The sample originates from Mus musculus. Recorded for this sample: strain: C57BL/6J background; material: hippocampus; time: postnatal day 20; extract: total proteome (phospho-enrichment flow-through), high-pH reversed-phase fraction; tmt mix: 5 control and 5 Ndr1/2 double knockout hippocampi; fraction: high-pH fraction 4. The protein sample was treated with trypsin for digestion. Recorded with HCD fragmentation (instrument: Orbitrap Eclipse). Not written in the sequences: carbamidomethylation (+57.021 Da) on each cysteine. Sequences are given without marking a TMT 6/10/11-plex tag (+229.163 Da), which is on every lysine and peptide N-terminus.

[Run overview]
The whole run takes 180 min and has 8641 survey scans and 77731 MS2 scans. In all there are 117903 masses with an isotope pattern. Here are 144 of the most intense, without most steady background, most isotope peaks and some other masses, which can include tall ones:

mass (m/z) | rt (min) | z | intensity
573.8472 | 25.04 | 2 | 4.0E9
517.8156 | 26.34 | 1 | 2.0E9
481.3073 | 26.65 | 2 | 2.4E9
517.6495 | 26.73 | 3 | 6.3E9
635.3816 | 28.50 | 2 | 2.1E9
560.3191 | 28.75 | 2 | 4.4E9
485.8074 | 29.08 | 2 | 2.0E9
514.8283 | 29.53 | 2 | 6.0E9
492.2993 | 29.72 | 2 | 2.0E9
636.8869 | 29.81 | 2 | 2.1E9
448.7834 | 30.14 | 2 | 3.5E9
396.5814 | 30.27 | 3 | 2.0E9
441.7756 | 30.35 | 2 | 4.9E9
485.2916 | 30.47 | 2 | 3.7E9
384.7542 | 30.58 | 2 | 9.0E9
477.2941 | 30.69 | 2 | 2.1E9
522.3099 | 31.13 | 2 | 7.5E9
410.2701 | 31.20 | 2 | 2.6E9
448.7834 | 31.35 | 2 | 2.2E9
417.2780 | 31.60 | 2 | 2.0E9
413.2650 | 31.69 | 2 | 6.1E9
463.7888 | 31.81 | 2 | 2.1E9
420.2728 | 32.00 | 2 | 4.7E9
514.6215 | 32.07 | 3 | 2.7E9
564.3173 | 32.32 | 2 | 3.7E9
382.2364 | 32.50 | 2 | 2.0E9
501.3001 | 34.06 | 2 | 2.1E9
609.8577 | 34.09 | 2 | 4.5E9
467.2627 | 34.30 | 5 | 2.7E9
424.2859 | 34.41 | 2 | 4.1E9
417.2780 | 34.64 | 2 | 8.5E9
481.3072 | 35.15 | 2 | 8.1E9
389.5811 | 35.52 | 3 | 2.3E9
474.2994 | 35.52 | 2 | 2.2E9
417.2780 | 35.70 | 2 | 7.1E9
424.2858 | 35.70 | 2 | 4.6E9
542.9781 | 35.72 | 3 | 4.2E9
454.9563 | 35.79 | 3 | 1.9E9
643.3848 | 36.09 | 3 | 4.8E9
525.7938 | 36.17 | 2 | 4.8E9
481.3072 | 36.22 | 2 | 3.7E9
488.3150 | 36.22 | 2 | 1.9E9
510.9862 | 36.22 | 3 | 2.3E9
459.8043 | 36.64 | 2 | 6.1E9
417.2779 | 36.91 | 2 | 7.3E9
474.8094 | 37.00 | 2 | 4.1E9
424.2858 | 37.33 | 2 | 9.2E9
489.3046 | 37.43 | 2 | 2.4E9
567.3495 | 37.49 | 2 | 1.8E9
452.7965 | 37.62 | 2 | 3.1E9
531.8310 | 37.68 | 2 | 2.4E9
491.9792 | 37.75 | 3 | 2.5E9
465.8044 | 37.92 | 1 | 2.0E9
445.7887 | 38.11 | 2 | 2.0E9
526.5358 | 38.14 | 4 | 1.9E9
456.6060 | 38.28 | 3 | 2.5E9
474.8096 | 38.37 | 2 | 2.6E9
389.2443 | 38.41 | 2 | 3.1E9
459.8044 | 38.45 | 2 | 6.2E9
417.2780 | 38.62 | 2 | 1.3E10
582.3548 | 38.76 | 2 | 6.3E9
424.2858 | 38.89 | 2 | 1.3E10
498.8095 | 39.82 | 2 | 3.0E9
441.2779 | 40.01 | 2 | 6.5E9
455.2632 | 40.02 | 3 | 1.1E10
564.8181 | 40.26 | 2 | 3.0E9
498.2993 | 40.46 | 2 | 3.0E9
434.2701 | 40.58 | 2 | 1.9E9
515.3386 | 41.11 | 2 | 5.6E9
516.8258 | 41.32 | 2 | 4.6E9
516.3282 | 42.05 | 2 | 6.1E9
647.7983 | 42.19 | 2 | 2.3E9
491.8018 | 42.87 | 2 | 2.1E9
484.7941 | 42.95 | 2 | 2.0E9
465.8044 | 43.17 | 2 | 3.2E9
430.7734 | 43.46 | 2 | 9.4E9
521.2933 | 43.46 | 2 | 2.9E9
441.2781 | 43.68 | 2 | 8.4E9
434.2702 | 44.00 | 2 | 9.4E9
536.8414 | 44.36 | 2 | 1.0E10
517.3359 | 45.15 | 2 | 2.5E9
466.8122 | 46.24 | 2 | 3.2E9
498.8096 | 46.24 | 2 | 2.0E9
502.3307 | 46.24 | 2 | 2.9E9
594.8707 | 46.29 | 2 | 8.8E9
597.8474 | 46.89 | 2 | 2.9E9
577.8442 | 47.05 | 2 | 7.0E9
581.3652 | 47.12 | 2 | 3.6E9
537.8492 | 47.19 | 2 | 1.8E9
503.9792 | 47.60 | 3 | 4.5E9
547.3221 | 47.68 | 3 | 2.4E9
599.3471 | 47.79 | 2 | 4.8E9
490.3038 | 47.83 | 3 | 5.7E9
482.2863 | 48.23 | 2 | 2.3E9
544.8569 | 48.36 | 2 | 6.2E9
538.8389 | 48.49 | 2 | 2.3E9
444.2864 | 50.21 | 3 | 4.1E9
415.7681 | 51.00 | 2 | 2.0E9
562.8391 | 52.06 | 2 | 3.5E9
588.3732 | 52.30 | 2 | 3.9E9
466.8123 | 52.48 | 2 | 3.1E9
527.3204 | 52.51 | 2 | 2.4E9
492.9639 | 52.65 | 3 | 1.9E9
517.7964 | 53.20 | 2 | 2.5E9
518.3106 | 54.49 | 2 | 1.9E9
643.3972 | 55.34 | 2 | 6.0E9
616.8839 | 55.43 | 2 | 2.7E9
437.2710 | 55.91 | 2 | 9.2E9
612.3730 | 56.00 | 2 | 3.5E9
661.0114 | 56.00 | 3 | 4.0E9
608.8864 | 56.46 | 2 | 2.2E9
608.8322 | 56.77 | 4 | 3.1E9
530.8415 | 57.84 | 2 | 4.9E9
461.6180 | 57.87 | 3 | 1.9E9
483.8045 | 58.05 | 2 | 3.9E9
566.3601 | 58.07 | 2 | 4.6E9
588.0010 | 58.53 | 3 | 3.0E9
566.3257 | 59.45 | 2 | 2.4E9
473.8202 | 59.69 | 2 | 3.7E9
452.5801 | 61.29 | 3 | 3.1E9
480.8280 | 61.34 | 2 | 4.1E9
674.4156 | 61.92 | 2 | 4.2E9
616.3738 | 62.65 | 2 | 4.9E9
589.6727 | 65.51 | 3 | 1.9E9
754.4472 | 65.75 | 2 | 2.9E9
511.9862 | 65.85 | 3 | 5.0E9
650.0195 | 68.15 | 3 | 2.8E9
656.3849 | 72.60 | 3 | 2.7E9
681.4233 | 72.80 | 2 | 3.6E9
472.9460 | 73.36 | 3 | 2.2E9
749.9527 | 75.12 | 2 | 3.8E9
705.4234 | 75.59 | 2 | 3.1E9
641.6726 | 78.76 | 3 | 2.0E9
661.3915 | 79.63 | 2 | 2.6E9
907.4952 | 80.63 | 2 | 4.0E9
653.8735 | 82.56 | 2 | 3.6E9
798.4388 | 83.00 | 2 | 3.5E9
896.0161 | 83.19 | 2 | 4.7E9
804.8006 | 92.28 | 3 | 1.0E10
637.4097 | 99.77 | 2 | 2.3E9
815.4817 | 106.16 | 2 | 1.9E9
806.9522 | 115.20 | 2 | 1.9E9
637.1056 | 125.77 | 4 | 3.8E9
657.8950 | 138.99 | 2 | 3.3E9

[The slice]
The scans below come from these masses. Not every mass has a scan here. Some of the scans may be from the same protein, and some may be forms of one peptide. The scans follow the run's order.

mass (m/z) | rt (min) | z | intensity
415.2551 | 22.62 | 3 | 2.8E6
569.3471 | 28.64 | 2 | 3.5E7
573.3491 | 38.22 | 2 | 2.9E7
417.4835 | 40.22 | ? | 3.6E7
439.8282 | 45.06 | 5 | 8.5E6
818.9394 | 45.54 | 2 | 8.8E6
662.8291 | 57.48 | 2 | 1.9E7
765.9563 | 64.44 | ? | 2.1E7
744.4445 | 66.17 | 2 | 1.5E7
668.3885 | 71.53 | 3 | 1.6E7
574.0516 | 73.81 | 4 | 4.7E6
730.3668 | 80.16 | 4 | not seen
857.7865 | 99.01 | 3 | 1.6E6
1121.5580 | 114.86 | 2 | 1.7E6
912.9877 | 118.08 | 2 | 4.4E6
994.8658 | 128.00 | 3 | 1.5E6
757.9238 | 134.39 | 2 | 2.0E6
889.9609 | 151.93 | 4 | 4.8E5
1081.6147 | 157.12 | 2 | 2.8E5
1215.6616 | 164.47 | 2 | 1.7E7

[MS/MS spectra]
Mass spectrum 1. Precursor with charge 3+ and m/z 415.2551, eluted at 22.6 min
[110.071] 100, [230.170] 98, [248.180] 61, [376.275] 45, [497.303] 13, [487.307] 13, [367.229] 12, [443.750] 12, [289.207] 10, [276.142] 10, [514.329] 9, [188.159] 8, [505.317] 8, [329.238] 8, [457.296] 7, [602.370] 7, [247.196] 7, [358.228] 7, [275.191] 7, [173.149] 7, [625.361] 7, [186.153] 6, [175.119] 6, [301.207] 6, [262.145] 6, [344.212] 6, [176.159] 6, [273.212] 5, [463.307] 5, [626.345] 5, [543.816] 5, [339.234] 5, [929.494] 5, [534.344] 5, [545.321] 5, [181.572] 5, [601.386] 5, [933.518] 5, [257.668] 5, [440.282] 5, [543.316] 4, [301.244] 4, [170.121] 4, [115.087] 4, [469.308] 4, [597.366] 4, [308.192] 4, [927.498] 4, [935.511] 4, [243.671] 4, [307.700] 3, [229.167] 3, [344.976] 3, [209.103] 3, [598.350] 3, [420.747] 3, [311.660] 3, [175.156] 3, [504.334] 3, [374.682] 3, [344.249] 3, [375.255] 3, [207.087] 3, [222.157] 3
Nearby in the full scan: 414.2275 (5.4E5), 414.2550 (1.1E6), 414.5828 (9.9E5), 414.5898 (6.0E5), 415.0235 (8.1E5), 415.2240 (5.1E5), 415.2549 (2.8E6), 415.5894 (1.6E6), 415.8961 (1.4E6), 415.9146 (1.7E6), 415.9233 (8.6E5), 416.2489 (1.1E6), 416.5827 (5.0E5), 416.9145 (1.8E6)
Possible identities: {"ARGQPEK": "strong"}
Source protein: Synaptic vesicle glycoprotein 2C (Sv2c, Q69ZS6)
Assignments: 376.275: y1; 505.317: y2; 602.370: y3; 301.207: b1; 514.329: b3; 257.668: b3 2+; 487.307: y2-H2O; 440.282: b2-NH3; 497.303: b3-NH3; 625.361: b4-NH3; 273.212: a1; 230.170: tag ion

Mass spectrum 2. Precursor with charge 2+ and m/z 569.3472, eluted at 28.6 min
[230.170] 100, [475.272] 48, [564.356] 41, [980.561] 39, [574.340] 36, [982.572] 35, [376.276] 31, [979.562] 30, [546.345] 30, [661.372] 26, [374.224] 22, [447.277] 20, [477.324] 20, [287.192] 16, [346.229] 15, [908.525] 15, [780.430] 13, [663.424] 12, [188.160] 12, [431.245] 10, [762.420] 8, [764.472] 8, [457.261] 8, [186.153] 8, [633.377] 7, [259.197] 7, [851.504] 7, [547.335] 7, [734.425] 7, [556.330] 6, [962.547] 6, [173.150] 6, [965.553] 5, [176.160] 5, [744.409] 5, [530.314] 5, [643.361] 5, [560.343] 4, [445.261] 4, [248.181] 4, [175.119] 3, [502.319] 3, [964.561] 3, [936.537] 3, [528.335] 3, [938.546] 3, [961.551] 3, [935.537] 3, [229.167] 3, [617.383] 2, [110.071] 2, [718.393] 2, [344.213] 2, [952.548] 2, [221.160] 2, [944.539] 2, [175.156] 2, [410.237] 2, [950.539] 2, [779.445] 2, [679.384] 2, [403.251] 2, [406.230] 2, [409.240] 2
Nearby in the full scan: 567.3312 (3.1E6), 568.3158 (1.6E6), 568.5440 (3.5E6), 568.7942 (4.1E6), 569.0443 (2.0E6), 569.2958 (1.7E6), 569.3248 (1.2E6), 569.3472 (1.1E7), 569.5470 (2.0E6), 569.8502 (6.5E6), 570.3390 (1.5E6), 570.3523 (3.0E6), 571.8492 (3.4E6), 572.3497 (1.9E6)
Possible identities: {"GSTVSTK": "very strong"}
Source protein: CLIP-associating protein 1 (Clasp1, Q80TV8)
Assignments: 376.276: y1; 477.324: y2; 564.356: y3; 663.424: y4; 764.472: y5; 851.504: y6; 287.192: b1; 374.224: b2; 475.272: b3; 574.340: b4; 661.372: b5; 762.420: b6; 546.345: y3-H2O; 457.261: b3-H2O; 556.330: b4-H2O; 643.361: b5-H2O; 744.409: b6-H2O; 259.197: a1; 346.229: a2; 447.277: a3; 633.377: a5; 734.425: a6; 560.343: precursor-H2O 2+; 230.170: tag ion

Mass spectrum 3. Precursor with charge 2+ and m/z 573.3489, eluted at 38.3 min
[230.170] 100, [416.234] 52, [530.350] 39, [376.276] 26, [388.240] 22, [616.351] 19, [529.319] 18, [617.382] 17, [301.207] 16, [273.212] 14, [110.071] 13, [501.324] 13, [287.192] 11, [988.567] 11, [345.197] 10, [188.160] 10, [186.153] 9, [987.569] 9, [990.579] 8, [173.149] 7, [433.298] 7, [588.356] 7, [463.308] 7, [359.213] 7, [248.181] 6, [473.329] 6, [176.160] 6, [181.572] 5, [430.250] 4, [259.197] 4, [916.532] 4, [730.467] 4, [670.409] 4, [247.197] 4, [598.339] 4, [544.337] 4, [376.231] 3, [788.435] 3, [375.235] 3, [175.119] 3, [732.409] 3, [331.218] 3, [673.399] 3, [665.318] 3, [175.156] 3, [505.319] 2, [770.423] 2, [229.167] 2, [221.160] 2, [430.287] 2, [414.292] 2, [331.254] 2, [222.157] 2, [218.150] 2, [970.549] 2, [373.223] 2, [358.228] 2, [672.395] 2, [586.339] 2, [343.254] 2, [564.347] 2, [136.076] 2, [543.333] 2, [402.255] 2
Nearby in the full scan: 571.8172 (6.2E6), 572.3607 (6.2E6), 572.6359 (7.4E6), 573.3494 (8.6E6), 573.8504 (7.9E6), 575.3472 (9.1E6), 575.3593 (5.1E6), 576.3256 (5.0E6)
Possible identities: {"GEISPGK": "very strong"}
Source protein: Sodium/hydrogen exchanger 7 (Slc9a7, Q8BLV3)
Assignments: 376.276: y1; 433.298: y2; 530.350: y3; 617.382: y4; 730.467: y5; 287.192: b1; 416.234: b2; 529.319: b3; 616.351: b4; 770.423: b6; 598.339: b4-H2O; 259.197: a1; 388.240: a2; 501.324: a3; 588.356: a4; 564.347: precursor-H2O 2+; 230.170: tag ion

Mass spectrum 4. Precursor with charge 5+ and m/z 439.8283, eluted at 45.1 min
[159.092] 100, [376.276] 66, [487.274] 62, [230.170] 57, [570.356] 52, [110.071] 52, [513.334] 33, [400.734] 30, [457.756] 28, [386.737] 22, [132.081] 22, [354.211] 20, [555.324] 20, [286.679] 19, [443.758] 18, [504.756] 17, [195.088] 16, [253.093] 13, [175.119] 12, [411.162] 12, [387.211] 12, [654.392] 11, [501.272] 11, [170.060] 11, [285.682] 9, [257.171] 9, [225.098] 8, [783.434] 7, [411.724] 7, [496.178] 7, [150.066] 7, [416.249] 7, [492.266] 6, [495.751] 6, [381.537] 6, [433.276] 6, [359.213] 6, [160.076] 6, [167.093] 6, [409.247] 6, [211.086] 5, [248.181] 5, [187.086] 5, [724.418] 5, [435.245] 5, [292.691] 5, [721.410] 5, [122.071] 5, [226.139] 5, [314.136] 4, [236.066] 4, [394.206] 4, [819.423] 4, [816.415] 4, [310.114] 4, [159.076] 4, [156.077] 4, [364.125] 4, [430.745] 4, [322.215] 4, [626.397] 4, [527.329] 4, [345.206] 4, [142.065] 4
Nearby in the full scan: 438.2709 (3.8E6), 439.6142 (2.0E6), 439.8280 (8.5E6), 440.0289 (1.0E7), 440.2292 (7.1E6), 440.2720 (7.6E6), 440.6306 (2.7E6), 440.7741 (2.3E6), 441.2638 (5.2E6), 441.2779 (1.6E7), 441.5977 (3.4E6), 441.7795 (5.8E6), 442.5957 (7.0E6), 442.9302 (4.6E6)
Possible identities: {"WRVENSWGEDHGHK": "very strong"}
Source protein: Bleomycin hydrolase (Blmh, Q8R016)
Assignments: 376.276: y1; 513.334: y2; 257.171: y2 2+; 570.356: y3; 285.682: y3 2+; 354.211: y4 2+; 411.724: y5 2+; 504.756: y7 2+; 416.249: b1; 286.679: b2 2+; 400.734: b4 2+; 457.756: b5 2+; 501.272: b6 2+; 495.751: y7-H2O 2+; 555.324: b2-NH3; 654.392: b3-NH3; 783.434: b4-NH3; 492.266: b6-H2O 2+; 167.093: internal HG-CO; 195.088: internal HG; 225.098: internal DH-CO; 253.093: internal DH; 310.114: internal DHG; 110.071: imm H; 159.092: imm W; 230.170: tag ion

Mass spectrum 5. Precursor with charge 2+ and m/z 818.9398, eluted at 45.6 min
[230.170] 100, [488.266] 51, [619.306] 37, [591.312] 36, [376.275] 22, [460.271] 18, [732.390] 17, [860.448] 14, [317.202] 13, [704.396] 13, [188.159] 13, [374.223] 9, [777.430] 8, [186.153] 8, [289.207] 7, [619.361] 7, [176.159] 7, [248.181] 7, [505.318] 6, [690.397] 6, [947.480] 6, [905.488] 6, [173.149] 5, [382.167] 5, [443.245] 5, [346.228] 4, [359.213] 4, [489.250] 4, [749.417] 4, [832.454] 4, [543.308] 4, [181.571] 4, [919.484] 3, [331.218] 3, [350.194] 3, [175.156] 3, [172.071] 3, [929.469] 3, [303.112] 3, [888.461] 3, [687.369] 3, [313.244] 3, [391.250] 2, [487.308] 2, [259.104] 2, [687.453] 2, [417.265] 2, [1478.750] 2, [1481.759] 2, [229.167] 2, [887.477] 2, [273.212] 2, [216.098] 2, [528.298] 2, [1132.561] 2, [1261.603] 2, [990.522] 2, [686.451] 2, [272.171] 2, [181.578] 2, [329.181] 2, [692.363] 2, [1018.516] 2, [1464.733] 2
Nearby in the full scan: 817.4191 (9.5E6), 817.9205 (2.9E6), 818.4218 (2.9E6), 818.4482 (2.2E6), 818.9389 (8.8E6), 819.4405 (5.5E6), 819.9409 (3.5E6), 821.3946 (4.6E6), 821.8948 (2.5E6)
Possible identities: {"SGNMIQSANEK": "very strong"}
Source protein: CLIP-associating protein 1 (Clasp1, Q80TV8)
Assignments: 376.275: y1; 505.318: y2; 619.361: y3; 690.397: y4; 777.430: y5; 905.488: y6; 317.202: b1; 374.223: b2; 488.266: b3; 619.306: b4; 732.390: b5; 860.448: b6; 947.480: b7; 1018.516: b8; 1132.561: b9; 1261.603: b10; 487.308: y2-H2O; 887.477: y6-H2O; 888.461: y6-NH3; 929.469: b7-H2O; 289.207: a1; 346.228: a2; 460.271: a3; 591.312: a4; 704.396: a5; 832.454: a6; 919.484: a7; 990.522: a8; 172.071: internal GN; 216.098: internal QS; 303.112: internal GNM; 329.181: internal IQS; 230.170: tag ion

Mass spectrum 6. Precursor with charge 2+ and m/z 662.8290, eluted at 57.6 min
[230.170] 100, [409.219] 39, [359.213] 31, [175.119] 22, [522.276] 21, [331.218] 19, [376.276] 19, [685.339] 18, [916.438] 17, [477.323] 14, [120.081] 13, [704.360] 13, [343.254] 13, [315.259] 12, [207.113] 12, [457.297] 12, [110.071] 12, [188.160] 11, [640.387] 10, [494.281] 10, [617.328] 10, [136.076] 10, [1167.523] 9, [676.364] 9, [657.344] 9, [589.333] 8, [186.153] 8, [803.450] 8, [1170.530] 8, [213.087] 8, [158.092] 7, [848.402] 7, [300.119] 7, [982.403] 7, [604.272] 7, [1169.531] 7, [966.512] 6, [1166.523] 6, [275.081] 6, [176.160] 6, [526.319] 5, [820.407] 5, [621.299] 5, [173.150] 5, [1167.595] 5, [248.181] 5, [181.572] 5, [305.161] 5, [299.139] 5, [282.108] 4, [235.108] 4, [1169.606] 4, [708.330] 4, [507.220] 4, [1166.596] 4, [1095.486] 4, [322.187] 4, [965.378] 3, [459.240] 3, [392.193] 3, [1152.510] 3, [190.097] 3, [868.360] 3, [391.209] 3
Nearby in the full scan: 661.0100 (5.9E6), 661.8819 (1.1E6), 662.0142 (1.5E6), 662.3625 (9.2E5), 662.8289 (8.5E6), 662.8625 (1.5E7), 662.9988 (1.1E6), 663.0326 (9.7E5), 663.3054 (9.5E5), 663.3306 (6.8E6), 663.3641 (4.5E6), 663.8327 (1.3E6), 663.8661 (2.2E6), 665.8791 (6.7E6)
Possible identities: {"LNCSPDSFR": "very strong"}
Source protein: SEC24 homolog B, COPII coat complex component (Sec24b, Q80ZX0)
Assignments: 175.119: y1; 322.187: y2; 409.219: y3; 621.299: y5; 708.330: y6; 868.360: y7; 982.403: y8; 343.254: b1; 457.297: b2; 617.328: b3; 704.360: b4; 916.438: b6; 158.092: y1-NH3; 305.161: y2-NH3; 391.209: y3-H2O; 392.193: y3-NH3; 507.220: y4-NH3; 604.272: y5-NH3; 965.378: y8-NH3; 315.259: a1; 589.333: a3; 676.364: a4; 282.108: internal SPD-H2O; 300.119: internal SPD; 120.081: imm F; 230.170: tag ion

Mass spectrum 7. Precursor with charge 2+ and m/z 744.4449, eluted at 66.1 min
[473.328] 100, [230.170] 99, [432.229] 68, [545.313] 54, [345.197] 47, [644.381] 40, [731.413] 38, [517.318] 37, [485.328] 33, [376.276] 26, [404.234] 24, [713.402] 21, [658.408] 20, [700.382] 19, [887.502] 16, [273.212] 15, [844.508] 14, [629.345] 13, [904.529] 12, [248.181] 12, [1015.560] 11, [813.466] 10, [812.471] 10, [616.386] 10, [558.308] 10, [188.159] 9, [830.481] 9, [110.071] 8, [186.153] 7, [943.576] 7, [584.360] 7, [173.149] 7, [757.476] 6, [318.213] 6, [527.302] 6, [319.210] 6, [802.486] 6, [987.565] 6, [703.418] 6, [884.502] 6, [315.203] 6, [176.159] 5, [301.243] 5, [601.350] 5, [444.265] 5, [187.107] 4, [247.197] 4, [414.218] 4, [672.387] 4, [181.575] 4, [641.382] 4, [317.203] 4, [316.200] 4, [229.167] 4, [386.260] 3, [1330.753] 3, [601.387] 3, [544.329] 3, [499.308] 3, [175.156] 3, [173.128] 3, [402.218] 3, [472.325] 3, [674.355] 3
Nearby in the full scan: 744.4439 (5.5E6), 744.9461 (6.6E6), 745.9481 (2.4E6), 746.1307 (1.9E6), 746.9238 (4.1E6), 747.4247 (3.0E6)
Possible identities: {"DSIVSVGQPK": "very strong"}
Source protein: Synaptic vesicle glycoprotein 2C (Sv2c, Q69ZS6)
Assignments: 376.276: y1; 473.328: y2; 601.387: y3; 658.408: y4; 757.476: y5; 844.508: y6; 943.576: y7; 345.197: b1; 432.229: b2; 545.313: b3; 644.381: b4; 731.413: b5; 830.481: b6; 887.502: b7; 1015.560: b8; 584.360: y3-NH3; 641.382: y4-NH3; 414.218: b2-H2O; 527.302: b3-H2O; 713.402: b5-H2O; 812.471: b6-H2O; 317.203: a1; 404.234: a2; 517.318: a3; 616.386: a4; 703.418: a5; 802.486: a6; 987.565: a8; 187.107: internal VS; 230.170: tag ion

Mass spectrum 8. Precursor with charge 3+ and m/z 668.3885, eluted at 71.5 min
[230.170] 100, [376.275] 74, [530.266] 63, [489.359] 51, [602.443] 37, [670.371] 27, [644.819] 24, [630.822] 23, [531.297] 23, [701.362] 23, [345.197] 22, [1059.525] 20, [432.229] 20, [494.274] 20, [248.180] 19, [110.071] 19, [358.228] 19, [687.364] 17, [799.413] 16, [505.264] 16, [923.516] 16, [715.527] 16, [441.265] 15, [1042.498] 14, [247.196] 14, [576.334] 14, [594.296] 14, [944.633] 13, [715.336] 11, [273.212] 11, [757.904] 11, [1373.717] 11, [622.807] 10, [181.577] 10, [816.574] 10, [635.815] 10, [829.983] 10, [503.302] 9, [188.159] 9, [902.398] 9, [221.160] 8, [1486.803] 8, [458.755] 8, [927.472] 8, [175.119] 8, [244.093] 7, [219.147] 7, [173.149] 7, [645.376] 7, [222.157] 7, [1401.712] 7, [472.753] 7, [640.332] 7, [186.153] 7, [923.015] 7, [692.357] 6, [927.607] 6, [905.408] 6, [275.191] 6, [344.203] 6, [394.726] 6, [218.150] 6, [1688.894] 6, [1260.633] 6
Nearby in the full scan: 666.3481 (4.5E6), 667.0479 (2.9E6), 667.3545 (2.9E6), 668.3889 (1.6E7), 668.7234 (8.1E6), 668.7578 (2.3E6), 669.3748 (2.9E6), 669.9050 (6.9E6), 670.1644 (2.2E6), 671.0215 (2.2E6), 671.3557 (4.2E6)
Possible identities: {"DSVREQDQTLLLK": "very strong"}
Source protein: CLIP-associating protein 1 (Clasp1, Q80TV8)
Assignments: 376.275: y1; 489.359: y2; 602.443: y3; 715.527: y4; 816.574: y5; 944.633: y6; 829.983: y12 2+; 345.197: b1; 432.229: b2; 531.297: b3; 344.203: b4 2+; 472.753: b6 2+; 1059.525: b7; 530.266: b7 2+; 594.296: b8 2+; 644.819: b9 2+; 1401.712: b10; 701.362: b10 2+; 757.904: b11 2+; 927.607: y6-NH3; 670.371: b4-NH3; 799.413: b5-NH3; 927.472: b6-NH3; 1042.498: b7-NH3; 635.815: b9-H2O 2+; 692.357: b10-H2O 2+; 503.302: a3; 1373.717: a10; 244.093: internal QD; 230.170: tag ion

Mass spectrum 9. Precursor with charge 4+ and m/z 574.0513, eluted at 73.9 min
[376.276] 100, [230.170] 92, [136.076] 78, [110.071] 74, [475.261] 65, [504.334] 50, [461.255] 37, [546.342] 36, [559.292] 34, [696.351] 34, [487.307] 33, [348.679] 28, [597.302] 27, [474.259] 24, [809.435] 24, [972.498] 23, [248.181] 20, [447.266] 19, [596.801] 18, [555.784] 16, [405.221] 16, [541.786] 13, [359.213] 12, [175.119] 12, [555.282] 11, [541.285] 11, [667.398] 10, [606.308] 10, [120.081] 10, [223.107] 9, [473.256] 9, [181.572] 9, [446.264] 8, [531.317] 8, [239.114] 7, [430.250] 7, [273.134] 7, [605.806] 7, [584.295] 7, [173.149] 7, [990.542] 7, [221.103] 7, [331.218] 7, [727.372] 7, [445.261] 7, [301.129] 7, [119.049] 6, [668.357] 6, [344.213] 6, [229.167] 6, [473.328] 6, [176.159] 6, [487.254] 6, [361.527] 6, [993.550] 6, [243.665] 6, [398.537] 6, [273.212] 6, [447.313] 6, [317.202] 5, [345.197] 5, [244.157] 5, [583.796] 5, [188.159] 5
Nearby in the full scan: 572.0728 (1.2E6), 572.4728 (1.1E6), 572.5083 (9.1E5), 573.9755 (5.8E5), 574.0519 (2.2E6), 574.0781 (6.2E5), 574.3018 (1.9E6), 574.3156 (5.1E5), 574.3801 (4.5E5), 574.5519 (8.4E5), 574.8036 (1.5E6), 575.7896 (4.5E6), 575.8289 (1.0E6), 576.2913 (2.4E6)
Possible identities: {"EAEHLYHTLESSYQK": "very strong"}
Source protein: CLIP-associating protein 1 (Clasp1, Q80TV8)
Assignments: 376.276: y1; 504.334: y2; 667.398: y3; 359.213: b1; 430.250: b2; 559.292: b3; 696.351: b4; 348.679: b4 2+; 809.435: b5; 405.221: b5 2+; 972.498: b6; 555.282: b7 2+; 605.806: b8 2+; 487.307: y2-NH3; 244.157: y2-NH3 2+; 541.285: b3-H2O; 596.801: b8-H2O 2+; 331.218: a1; 668.357: a4; 221.103: internal HT-H2O; 239.114: internal HT; 273.134: internal YH-CO; 301.129: internal YH; 110.071: imm H; 136.076: imm Y; 230.170: tag ion; 597.302: b8-H2O 2+ isotope; 606.308: b8 2+ isotope

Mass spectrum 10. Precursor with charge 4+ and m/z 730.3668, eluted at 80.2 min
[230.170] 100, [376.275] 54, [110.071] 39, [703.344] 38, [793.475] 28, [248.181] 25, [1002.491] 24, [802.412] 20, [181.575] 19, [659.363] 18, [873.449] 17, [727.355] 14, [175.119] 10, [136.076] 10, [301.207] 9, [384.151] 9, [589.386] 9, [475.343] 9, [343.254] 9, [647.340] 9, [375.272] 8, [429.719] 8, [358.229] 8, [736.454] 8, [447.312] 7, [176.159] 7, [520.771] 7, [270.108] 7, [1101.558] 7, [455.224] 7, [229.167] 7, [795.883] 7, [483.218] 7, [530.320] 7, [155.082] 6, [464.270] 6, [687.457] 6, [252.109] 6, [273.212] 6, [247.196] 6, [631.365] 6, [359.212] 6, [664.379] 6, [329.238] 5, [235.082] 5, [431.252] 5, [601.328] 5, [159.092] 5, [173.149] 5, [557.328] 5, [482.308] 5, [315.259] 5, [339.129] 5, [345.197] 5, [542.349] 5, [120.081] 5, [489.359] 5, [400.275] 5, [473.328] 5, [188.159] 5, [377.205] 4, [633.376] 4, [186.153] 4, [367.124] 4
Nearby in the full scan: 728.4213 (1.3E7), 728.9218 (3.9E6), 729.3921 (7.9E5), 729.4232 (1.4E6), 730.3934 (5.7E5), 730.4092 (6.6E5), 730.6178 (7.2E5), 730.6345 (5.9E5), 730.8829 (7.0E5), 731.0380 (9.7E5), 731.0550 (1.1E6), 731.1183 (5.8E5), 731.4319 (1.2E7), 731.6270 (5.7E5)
Possible identities: {"QTEDVAEVLNHCASSNWSERK": "very strong"}
Source protein: CLIP-associating protein 1 (Clasp1, Q80TV8)
Assignments: 376.275: y1; 647.340: y9 2+; 727.355: y10 2+; 795.883: y11 2+; 358.229: b1; 703.344: b4; 802.412: b5; 873.449: b6; 1002.491: b7; 1101.558: b8; 110.071: imm H; 159.092: imm W; 230.170: tag ion

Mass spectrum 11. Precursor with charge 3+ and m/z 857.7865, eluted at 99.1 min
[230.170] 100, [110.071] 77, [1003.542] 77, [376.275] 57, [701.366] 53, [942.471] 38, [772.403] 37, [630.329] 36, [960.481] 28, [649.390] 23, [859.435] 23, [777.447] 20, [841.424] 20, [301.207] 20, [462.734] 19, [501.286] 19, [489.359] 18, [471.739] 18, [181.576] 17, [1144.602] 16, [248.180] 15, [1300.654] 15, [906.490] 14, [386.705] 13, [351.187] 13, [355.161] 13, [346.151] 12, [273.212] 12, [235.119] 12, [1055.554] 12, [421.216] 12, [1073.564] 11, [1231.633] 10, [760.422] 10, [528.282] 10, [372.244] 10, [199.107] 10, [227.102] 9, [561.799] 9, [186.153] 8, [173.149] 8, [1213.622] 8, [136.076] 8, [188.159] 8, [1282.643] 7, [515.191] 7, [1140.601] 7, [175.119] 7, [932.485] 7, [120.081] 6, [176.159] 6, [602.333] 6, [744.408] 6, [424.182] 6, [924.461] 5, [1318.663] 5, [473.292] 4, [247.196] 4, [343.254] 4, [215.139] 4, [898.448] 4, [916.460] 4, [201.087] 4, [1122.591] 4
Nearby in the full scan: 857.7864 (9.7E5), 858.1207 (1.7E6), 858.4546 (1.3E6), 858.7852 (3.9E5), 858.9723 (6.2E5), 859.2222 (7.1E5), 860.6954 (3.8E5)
Possible identities: {"AAEEAASTLASSIHPEQCIK": "very strong"}
Source protein: CLIP-associating protein 1 (Clasp1, Q80TV8)
Assignments: 376.275: y1; 489.359: y2; 649.390: y3; 777.447: y4; 906.490: y5; 1003.542: y6; 1140.601: y7; 301.207: b1; 372.244: b2; 501.286: b3; 630.329: b4; 701.366: b5; 772.403: b6; 859.435: b7; 960.481: b8; 1073.564: b9; 1144.602: b10; 1231.633: b11; 1318.663: b12; 760.422: y4-NH3; 1122.591: y7-H2O; 561.799: y7-H2O 2+; 841.424: b7-H2O; 942.471: b8-H2O; 1055.554: b9-H2O; 1213.622: b11-H2O; 1300.654: b12-H2O; 273.212: a1; 473.292: a3; 602.333: a4; 744.408: a6; 932.485: a8; 199.107: internal PE-CO; 201.087: internal AE; 215.139: internal TL; 227.102: internal PE; 235.119: internal HP; 355.161: internal PEQ; 515.191: internal PEQC; 110.071: imm H; 230.170: tag ion

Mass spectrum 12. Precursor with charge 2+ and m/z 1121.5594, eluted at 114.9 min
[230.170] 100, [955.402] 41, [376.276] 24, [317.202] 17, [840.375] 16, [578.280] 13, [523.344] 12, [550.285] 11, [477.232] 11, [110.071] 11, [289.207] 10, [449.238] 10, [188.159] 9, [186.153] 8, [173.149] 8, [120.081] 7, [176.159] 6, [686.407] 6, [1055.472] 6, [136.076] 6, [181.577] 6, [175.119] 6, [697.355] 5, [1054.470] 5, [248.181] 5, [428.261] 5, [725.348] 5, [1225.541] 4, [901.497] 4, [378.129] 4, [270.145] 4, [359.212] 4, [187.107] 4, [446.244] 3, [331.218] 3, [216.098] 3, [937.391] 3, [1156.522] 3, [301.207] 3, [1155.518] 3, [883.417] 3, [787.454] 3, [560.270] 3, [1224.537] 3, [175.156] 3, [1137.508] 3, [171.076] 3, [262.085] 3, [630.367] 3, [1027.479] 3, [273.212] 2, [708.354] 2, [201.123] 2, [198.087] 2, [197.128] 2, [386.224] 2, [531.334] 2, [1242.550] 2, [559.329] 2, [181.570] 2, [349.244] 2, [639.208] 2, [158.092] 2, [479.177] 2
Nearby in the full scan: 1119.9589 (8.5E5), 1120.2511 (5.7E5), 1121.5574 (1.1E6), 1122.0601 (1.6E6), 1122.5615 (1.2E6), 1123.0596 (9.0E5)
Possible identities: {"SCTFDDVTSVNTYFK": "very strong"}
Source protein: Synaptic vesicle glycoprotein 2C (Sv2c, Q69ZS6)
Assignments: 376.276: y1; 523.344: y2; 686.407: y3; 787.454: y4; 901.497: y5; 317.202: b1; 477.232: b2; 578.280: b3; 725.348: b4; 840.375: b5; 955.402: b6; 1054.470: b7; 1155.518: b8; 1242.550: b9; 560.270: b3-H2O; 937.391: b6-H2O; 1137.508: b8-H2O; 1224.537: b9-H2O; 289.207: a1; 449.238: a2; 550.285: a3; 697.355: a4; 187.107: internal SV; 198.087: internal NT-H2O; 201.123: internal VT; 216.098: internal NT; 262.085: internal CT; 378.129: internal FDD; 479.177: internal TFDD; 120.081: imm F; 136.076: imm Y; 230.170: tag ion; 1055.472: b7 isotope; 1156.522: b8 isotope; 1225.541: b9-H2O isotope

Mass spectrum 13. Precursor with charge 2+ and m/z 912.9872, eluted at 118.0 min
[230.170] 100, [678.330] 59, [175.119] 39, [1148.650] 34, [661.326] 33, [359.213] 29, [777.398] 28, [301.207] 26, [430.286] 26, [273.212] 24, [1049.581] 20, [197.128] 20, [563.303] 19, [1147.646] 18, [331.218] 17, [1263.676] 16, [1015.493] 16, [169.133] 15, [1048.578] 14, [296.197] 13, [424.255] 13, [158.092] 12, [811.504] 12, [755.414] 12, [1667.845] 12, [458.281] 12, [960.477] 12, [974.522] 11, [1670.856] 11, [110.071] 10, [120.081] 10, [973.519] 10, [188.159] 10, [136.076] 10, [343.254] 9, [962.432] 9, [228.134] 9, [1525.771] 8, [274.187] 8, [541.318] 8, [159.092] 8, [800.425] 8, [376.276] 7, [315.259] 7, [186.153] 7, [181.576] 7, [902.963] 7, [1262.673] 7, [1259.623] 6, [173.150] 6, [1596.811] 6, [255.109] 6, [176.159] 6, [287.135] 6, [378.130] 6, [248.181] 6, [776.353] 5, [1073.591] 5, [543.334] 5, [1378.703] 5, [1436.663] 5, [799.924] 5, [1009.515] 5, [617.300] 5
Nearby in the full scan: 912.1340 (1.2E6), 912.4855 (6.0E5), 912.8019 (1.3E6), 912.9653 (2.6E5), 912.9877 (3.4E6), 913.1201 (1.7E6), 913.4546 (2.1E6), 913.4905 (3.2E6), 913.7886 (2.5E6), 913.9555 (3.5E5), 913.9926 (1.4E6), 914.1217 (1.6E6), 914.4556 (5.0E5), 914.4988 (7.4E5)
Possible identities: {"AFDDVPVVQIYSSR": "strong"}
Source protein: CLIP-associating protein 1 (Clasp1, Q80TV8)
Assignments: 175.119: y1; 1048.578: y9; 1147.646: y10; 1262.673: y11; 301.207: b1; 563.303: b3; 678.330: b4; 777.398: b5; 973.519: b7; 158.092: y1-NH3; 273.212: a1; 296.197: internal VPV; 378.130: internal FDD; 424.255: internal PVVQ; 120.081: imm F; 136.076: imm Y; 230.170: tag ion; 974.522: b7 isotope

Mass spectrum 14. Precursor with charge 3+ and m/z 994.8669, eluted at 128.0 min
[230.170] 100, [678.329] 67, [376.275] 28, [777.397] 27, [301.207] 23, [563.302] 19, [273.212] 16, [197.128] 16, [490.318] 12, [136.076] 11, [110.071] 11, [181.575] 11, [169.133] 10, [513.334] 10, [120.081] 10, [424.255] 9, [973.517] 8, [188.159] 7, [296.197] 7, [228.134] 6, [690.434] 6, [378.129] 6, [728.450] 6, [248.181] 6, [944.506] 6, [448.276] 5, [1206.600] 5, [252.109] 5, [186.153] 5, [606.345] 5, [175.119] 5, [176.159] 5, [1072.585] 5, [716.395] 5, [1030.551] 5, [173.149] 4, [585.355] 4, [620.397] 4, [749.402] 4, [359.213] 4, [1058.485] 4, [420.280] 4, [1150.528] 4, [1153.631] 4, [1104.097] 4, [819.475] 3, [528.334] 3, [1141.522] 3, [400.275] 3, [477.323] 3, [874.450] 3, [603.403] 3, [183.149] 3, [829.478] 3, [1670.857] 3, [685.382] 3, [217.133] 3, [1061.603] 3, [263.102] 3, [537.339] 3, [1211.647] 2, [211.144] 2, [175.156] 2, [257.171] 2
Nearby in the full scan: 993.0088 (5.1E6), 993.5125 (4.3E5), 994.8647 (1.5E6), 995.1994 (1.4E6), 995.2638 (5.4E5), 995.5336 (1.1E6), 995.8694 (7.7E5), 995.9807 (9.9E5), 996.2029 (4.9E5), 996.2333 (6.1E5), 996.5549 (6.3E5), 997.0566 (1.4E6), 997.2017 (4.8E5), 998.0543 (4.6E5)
Relative to scan 13, this peptide measures about 1157.62 Da heavier. Recurring here: scan 13's b1, b3, b4, b5 and b7.
Possible identities: {"AFDDVPVVQIYSSRDLEESINK": "very strong"}
Source protein: CLIP-associating protein 1 (Clasp1, Q80TV8)
Assignments: 376.275: y1; 490.318: y2; 603.403: y3; 690.434: y4; 819.475: y5; 1061.603: y7; 301.207: b1; 448.276: b2; 563.302: b3; 678.329: b4; 777.397: b5; 874.450: b6; 973.517: b7; 1072.585: b8; 273.212: a1; 420.280: a2; 749.402: a5; 169.133: internal VP-CO; 197.128: internal VP; 228.134: internal VQ; 263.102: internal FD; 296.197: internal VPV; 378.129: internal FDD; 424.255: internal PVVQ; 537.339: internal PVVQI; 120.081: imm F; 136.076: imm Y; 230.170: tag ion

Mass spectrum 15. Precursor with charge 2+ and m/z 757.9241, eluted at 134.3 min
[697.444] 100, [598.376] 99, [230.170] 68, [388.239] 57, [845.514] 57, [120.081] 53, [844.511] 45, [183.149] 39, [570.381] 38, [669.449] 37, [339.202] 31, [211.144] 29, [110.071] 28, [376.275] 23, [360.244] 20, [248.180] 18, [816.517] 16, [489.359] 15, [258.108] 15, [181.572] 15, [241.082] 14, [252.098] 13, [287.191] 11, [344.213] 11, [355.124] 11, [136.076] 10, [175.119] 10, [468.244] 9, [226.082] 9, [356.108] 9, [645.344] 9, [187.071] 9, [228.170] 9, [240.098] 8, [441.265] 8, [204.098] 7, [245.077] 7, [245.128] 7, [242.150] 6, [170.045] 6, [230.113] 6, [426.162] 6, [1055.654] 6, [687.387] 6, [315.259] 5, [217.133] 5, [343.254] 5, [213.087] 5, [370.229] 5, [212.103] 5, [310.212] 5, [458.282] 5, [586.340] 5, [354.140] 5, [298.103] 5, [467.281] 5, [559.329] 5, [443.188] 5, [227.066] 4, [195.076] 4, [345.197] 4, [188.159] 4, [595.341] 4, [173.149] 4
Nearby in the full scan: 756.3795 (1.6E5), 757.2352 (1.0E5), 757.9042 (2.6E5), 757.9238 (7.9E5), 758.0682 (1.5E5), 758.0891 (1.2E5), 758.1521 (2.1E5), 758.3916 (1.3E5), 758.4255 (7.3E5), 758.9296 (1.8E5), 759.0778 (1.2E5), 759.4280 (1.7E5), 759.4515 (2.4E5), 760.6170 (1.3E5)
Possible identities: {"GTPLVFPLQENA": "strong"}
Source protein: Sodium/hydrogen exchanger 7 (Slc9a7, Q8BLV3)
Assignments: 204.098: y2; 287.191: b1; 388.239: b2; 598.376: b4; 697.444: b5; 844.511: b6; 187.071: y2-NH3; 443.188: y4-H2O; 370.229: b2-H2O; 467.281: b3-H2O; 360.244: a2; 570.381: a4; 669.449: a5; 816.517: a6; 310.212: internal PLV; 339.202: internal PLQ; 468.244: internal PLQE; 120.081: imm F; 230.170: tag ion

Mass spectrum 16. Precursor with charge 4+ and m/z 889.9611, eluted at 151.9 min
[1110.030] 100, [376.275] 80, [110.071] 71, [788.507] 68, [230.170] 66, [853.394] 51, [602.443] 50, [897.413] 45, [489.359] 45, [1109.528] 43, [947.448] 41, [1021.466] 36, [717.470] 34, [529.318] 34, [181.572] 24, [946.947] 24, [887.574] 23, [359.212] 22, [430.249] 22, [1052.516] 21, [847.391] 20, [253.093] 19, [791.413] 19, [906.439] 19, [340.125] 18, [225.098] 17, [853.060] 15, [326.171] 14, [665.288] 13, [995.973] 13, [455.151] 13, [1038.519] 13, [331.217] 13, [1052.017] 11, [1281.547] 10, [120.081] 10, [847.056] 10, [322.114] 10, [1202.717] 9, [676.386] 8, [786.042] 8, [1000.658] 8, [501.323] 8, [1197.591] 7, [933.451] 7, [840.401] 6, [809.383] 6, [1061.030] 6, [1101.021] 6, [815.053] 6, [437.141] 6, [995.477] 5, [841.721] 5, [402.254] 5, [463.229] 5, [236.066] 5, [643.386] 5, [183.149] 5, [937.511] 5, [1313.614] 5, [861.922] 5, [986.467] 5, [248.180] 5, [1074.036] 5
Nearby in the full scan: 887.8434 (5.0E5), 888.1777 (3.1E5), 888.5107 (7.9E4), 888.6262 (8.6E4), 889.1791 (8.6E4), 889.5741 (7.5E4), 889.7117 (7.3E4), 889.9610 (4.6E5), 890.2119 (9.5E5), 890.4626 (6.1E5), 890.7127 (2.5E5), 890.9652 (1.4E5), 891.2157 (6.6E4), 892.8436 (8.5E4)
Possible identities: {"EAVFDDDMEQLRDVPIDHSDLVADLLK": "very strong"}
Source protein: CLIP-associating protein 1 (Clasp1, Q80TV8)
Assignments: 376.275: y1; 489.359: y2; 602.443: y3; 717.470: y4; 788.507: y5; 887.574: y6; 1000.658: y7; 1202.717: y9; 359.212: b1; 430.249: b2; 529.318: b3; 676.386: b4; 791.413: b5; 906.439: b6; 1021.466: b7; 1281.547: b9; 897.413: b13 2+; 946.947: b14 2+; 995.477: b15 2+; 1052.017: b16 2+; 1109.528: b17 2+; 853.060: b20 3+; 986.467: b15-H2O 2+; 1101.021: b17-NH3 2+; 331.217: a1; 402.254: a2; 501.323: a3; 225.098: internal HS; 253.093: internal DH; 322.114: internal DHS-H2O; 326.171: internal PID; 340.125: internal DHS; 455.151: internal DHSD; 463.229: internal PIDH; 665.288: internal PIDHSD; 110.071: imm H; 120.081: imm F; 230.170: tag ion; 947.448: b14 2+ isotope; 1052.516: b16 2+ isotope; 1110.030: b17 2+ isotope

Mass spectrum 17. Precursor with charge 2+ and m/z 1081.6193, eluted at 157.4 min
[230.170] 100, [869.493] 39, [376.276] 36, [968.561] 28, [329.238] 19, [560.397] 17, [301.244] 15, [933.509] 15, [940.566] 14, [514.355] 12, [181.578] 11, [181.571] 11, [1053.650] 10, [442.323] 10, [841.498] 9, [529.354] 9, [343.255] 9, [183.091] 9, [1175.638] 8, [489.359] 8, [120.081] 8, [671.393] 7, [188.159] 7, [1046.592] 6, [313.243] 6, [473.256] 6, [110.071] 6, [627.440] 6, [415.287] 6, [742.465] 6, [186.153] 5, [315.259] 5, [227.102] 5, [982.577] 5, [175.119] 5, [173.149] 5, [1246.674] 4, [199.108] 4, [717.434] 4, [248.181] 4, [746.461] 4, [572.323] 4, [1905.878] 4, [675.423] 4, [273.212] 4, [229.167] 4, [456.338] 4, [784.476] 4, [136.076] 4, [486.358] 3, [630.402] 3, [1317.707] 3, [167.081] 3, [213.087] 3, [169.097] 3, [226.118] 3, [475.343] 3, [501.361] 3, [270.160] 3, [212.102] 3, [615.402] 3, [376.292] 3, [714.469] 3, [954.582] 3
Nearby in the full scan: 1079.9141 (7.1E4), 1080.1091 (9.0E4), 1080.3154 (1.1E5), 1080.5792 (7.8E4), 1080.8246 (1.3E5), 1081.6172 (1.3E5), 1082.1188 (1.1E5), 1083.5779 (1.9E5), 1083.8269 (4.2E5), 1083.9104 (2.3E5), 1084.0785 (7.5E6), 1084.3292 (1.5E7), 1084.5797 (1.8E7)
Possible identities: {"VLSTSTDLEAAVADALK": "very strong"}
Source protein: CLIP-associating protein 1 (Clasp1, Q80TV8)
Assignments: 376.276: y1; 489.359: y2; 560.397: y3; 675.423: y4; 746.461: y5; 329.238: b1; 442.323: b2; 529.354: b3; 630.402: b4; 717.434: b5; 933.509: b7; 1046.592: b8; 1175.638: b9; 1246.674: b10; 1317.707: b11; 301.244: a1; 501.361: a3; 230.170: tag ion

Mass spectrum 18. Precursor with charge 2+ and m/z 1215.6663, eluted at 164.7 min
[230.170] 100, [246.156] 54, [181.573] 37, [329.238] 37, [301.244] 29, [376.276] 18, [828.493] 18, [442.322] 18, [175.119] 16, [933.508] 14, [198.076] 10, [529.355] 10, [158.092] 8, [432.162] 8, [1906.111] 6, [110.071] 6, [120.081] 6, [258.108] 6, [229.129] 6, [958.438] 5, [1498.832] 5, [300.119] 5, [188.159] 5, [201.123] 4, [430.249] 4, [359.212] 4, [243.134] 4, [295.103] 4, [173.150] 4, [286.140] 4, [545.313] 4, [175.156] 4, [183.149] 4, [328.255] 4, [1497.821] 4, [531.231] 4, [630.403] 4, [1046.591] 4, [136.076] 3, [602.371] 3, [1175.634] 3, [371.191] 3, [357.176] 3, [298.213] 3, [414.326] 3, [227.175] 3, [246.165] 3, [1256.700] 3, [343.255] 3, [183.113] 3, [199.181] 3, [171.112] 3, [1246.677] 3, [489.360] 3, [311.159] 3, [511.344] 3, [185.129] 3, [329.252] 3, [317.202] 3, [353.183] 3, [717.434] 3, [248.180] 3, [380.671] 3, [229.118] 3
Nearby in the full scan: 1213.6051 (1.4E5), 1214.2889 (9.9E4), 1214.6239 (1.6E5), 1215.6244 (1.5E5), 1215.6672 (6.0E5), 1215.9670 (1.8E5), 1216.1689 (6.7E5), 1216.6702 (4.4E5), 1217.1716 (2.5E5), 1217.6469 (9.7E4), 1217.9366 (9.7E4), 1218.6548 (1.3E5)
Possible identities: {"VLSTSTDLEAAVADALLLGDAR": "very strong"}
Source protein: a variant or close relative of CLIP-associating protein 1 (Clasp1, Q80TV8)
Assignments: 175.119: y1; 246.156: y2; 828.493: y8; 1497.821: y15; 329.238: b1; 442.322: b2; 529.355: b3; 630.403: b4; 717.434: b5; 933.508: b7; 1046.591: b8; 1175.634: b9; 1246.677: b10; 158.092: y1-NH3; 229.129: y2-NH3; 511.344: b3-H2O; 301.244: a1; 414.326: a2; 171.112: internal AV; 183.113: internal LS-H2O; 185.129: internal AL; 199.181: internal LL-CO; 201.123: internal LS; 227.175: internal LL; 229.118: internal DL; 243.134: internal LE; 258.108: internal ADA; 286.140: internal VAD; 298.213: internal ALL; 357.176: internal AVAD; 371.191: internal EAAV; 230.170: tag ion; 1498.832: y15 isotope

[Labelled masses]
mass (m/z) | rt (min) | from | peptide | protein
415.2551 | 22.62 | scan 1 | ARGQPEK | Sv2c
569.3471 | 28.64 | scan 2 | GSTVSTK | Clasp1
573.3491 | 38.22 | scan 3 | GEISPGK | Slc9a7
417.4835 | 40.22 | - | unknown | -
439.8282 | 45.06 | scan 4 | WRVENSWGEDHGHK | Blmh
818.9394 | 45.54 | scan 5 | SGNMIQSANEK | Clasp1
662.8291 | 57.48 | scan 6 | LNCSPDSFR | Sec24b
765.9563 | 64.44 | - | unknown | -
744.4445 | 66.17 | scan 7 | DSIVSVGQPK | Sv2c
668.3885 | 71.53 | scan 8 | DSVREQDQTLLLK | Clasp1
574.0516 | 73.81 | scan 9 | EAEHLYHTLESSYQK | Clasp1
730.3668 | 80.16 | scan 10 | QTEDVAEVLNHCASSNWSERK | Clasp1
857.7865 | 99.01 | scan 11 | AAEEAASTLASSIHPEQCIK | Clasp1
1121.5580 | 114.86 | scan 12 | SCTFDDVTSVNTYFK | Sv2c
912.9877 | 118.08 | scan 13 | AFDDVPVVQIYSSR | Clasp1
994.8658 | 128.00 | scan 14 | AFDDVPVVQIYSSRDLEESINK | Clasp1
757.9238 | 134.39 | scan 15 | GTPLVFPLQENA | Slc9a7
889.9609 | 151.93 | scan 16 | EAVFDDDMEQLRDVPIDHSDLVADLLK | Clasp1
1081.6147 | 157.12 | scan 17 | VLSTSTDLEAAVADALK | Clasp1
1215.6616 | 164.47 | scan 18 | VLSTSTDLEAAVADALLLGDAR | a variant or close relative of Clasp1

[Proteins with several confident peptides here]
- Scans 1, 7 and 12: 3 peptides of Synaptic vesicle glycoprotein 2C (Sv2c, Q69ZS6). These scans cover residues 104-113, 370-376 and 519-533 of its 727 residues.
- Scans 2, 5, 8, 9, 10, 11, 13, 14, 16, 17 and 18: 11 peptides of CLIP-associating protein 1 (Clasp1, Q80TV8) or of its close relatives.
- Scans 3 and 15: 2 peptides of Sodium/hydrogen exchanger 7 (Slc9a7, Q8BLV3). These scans cover residues 157-163 and 715-726 of its 726 residues.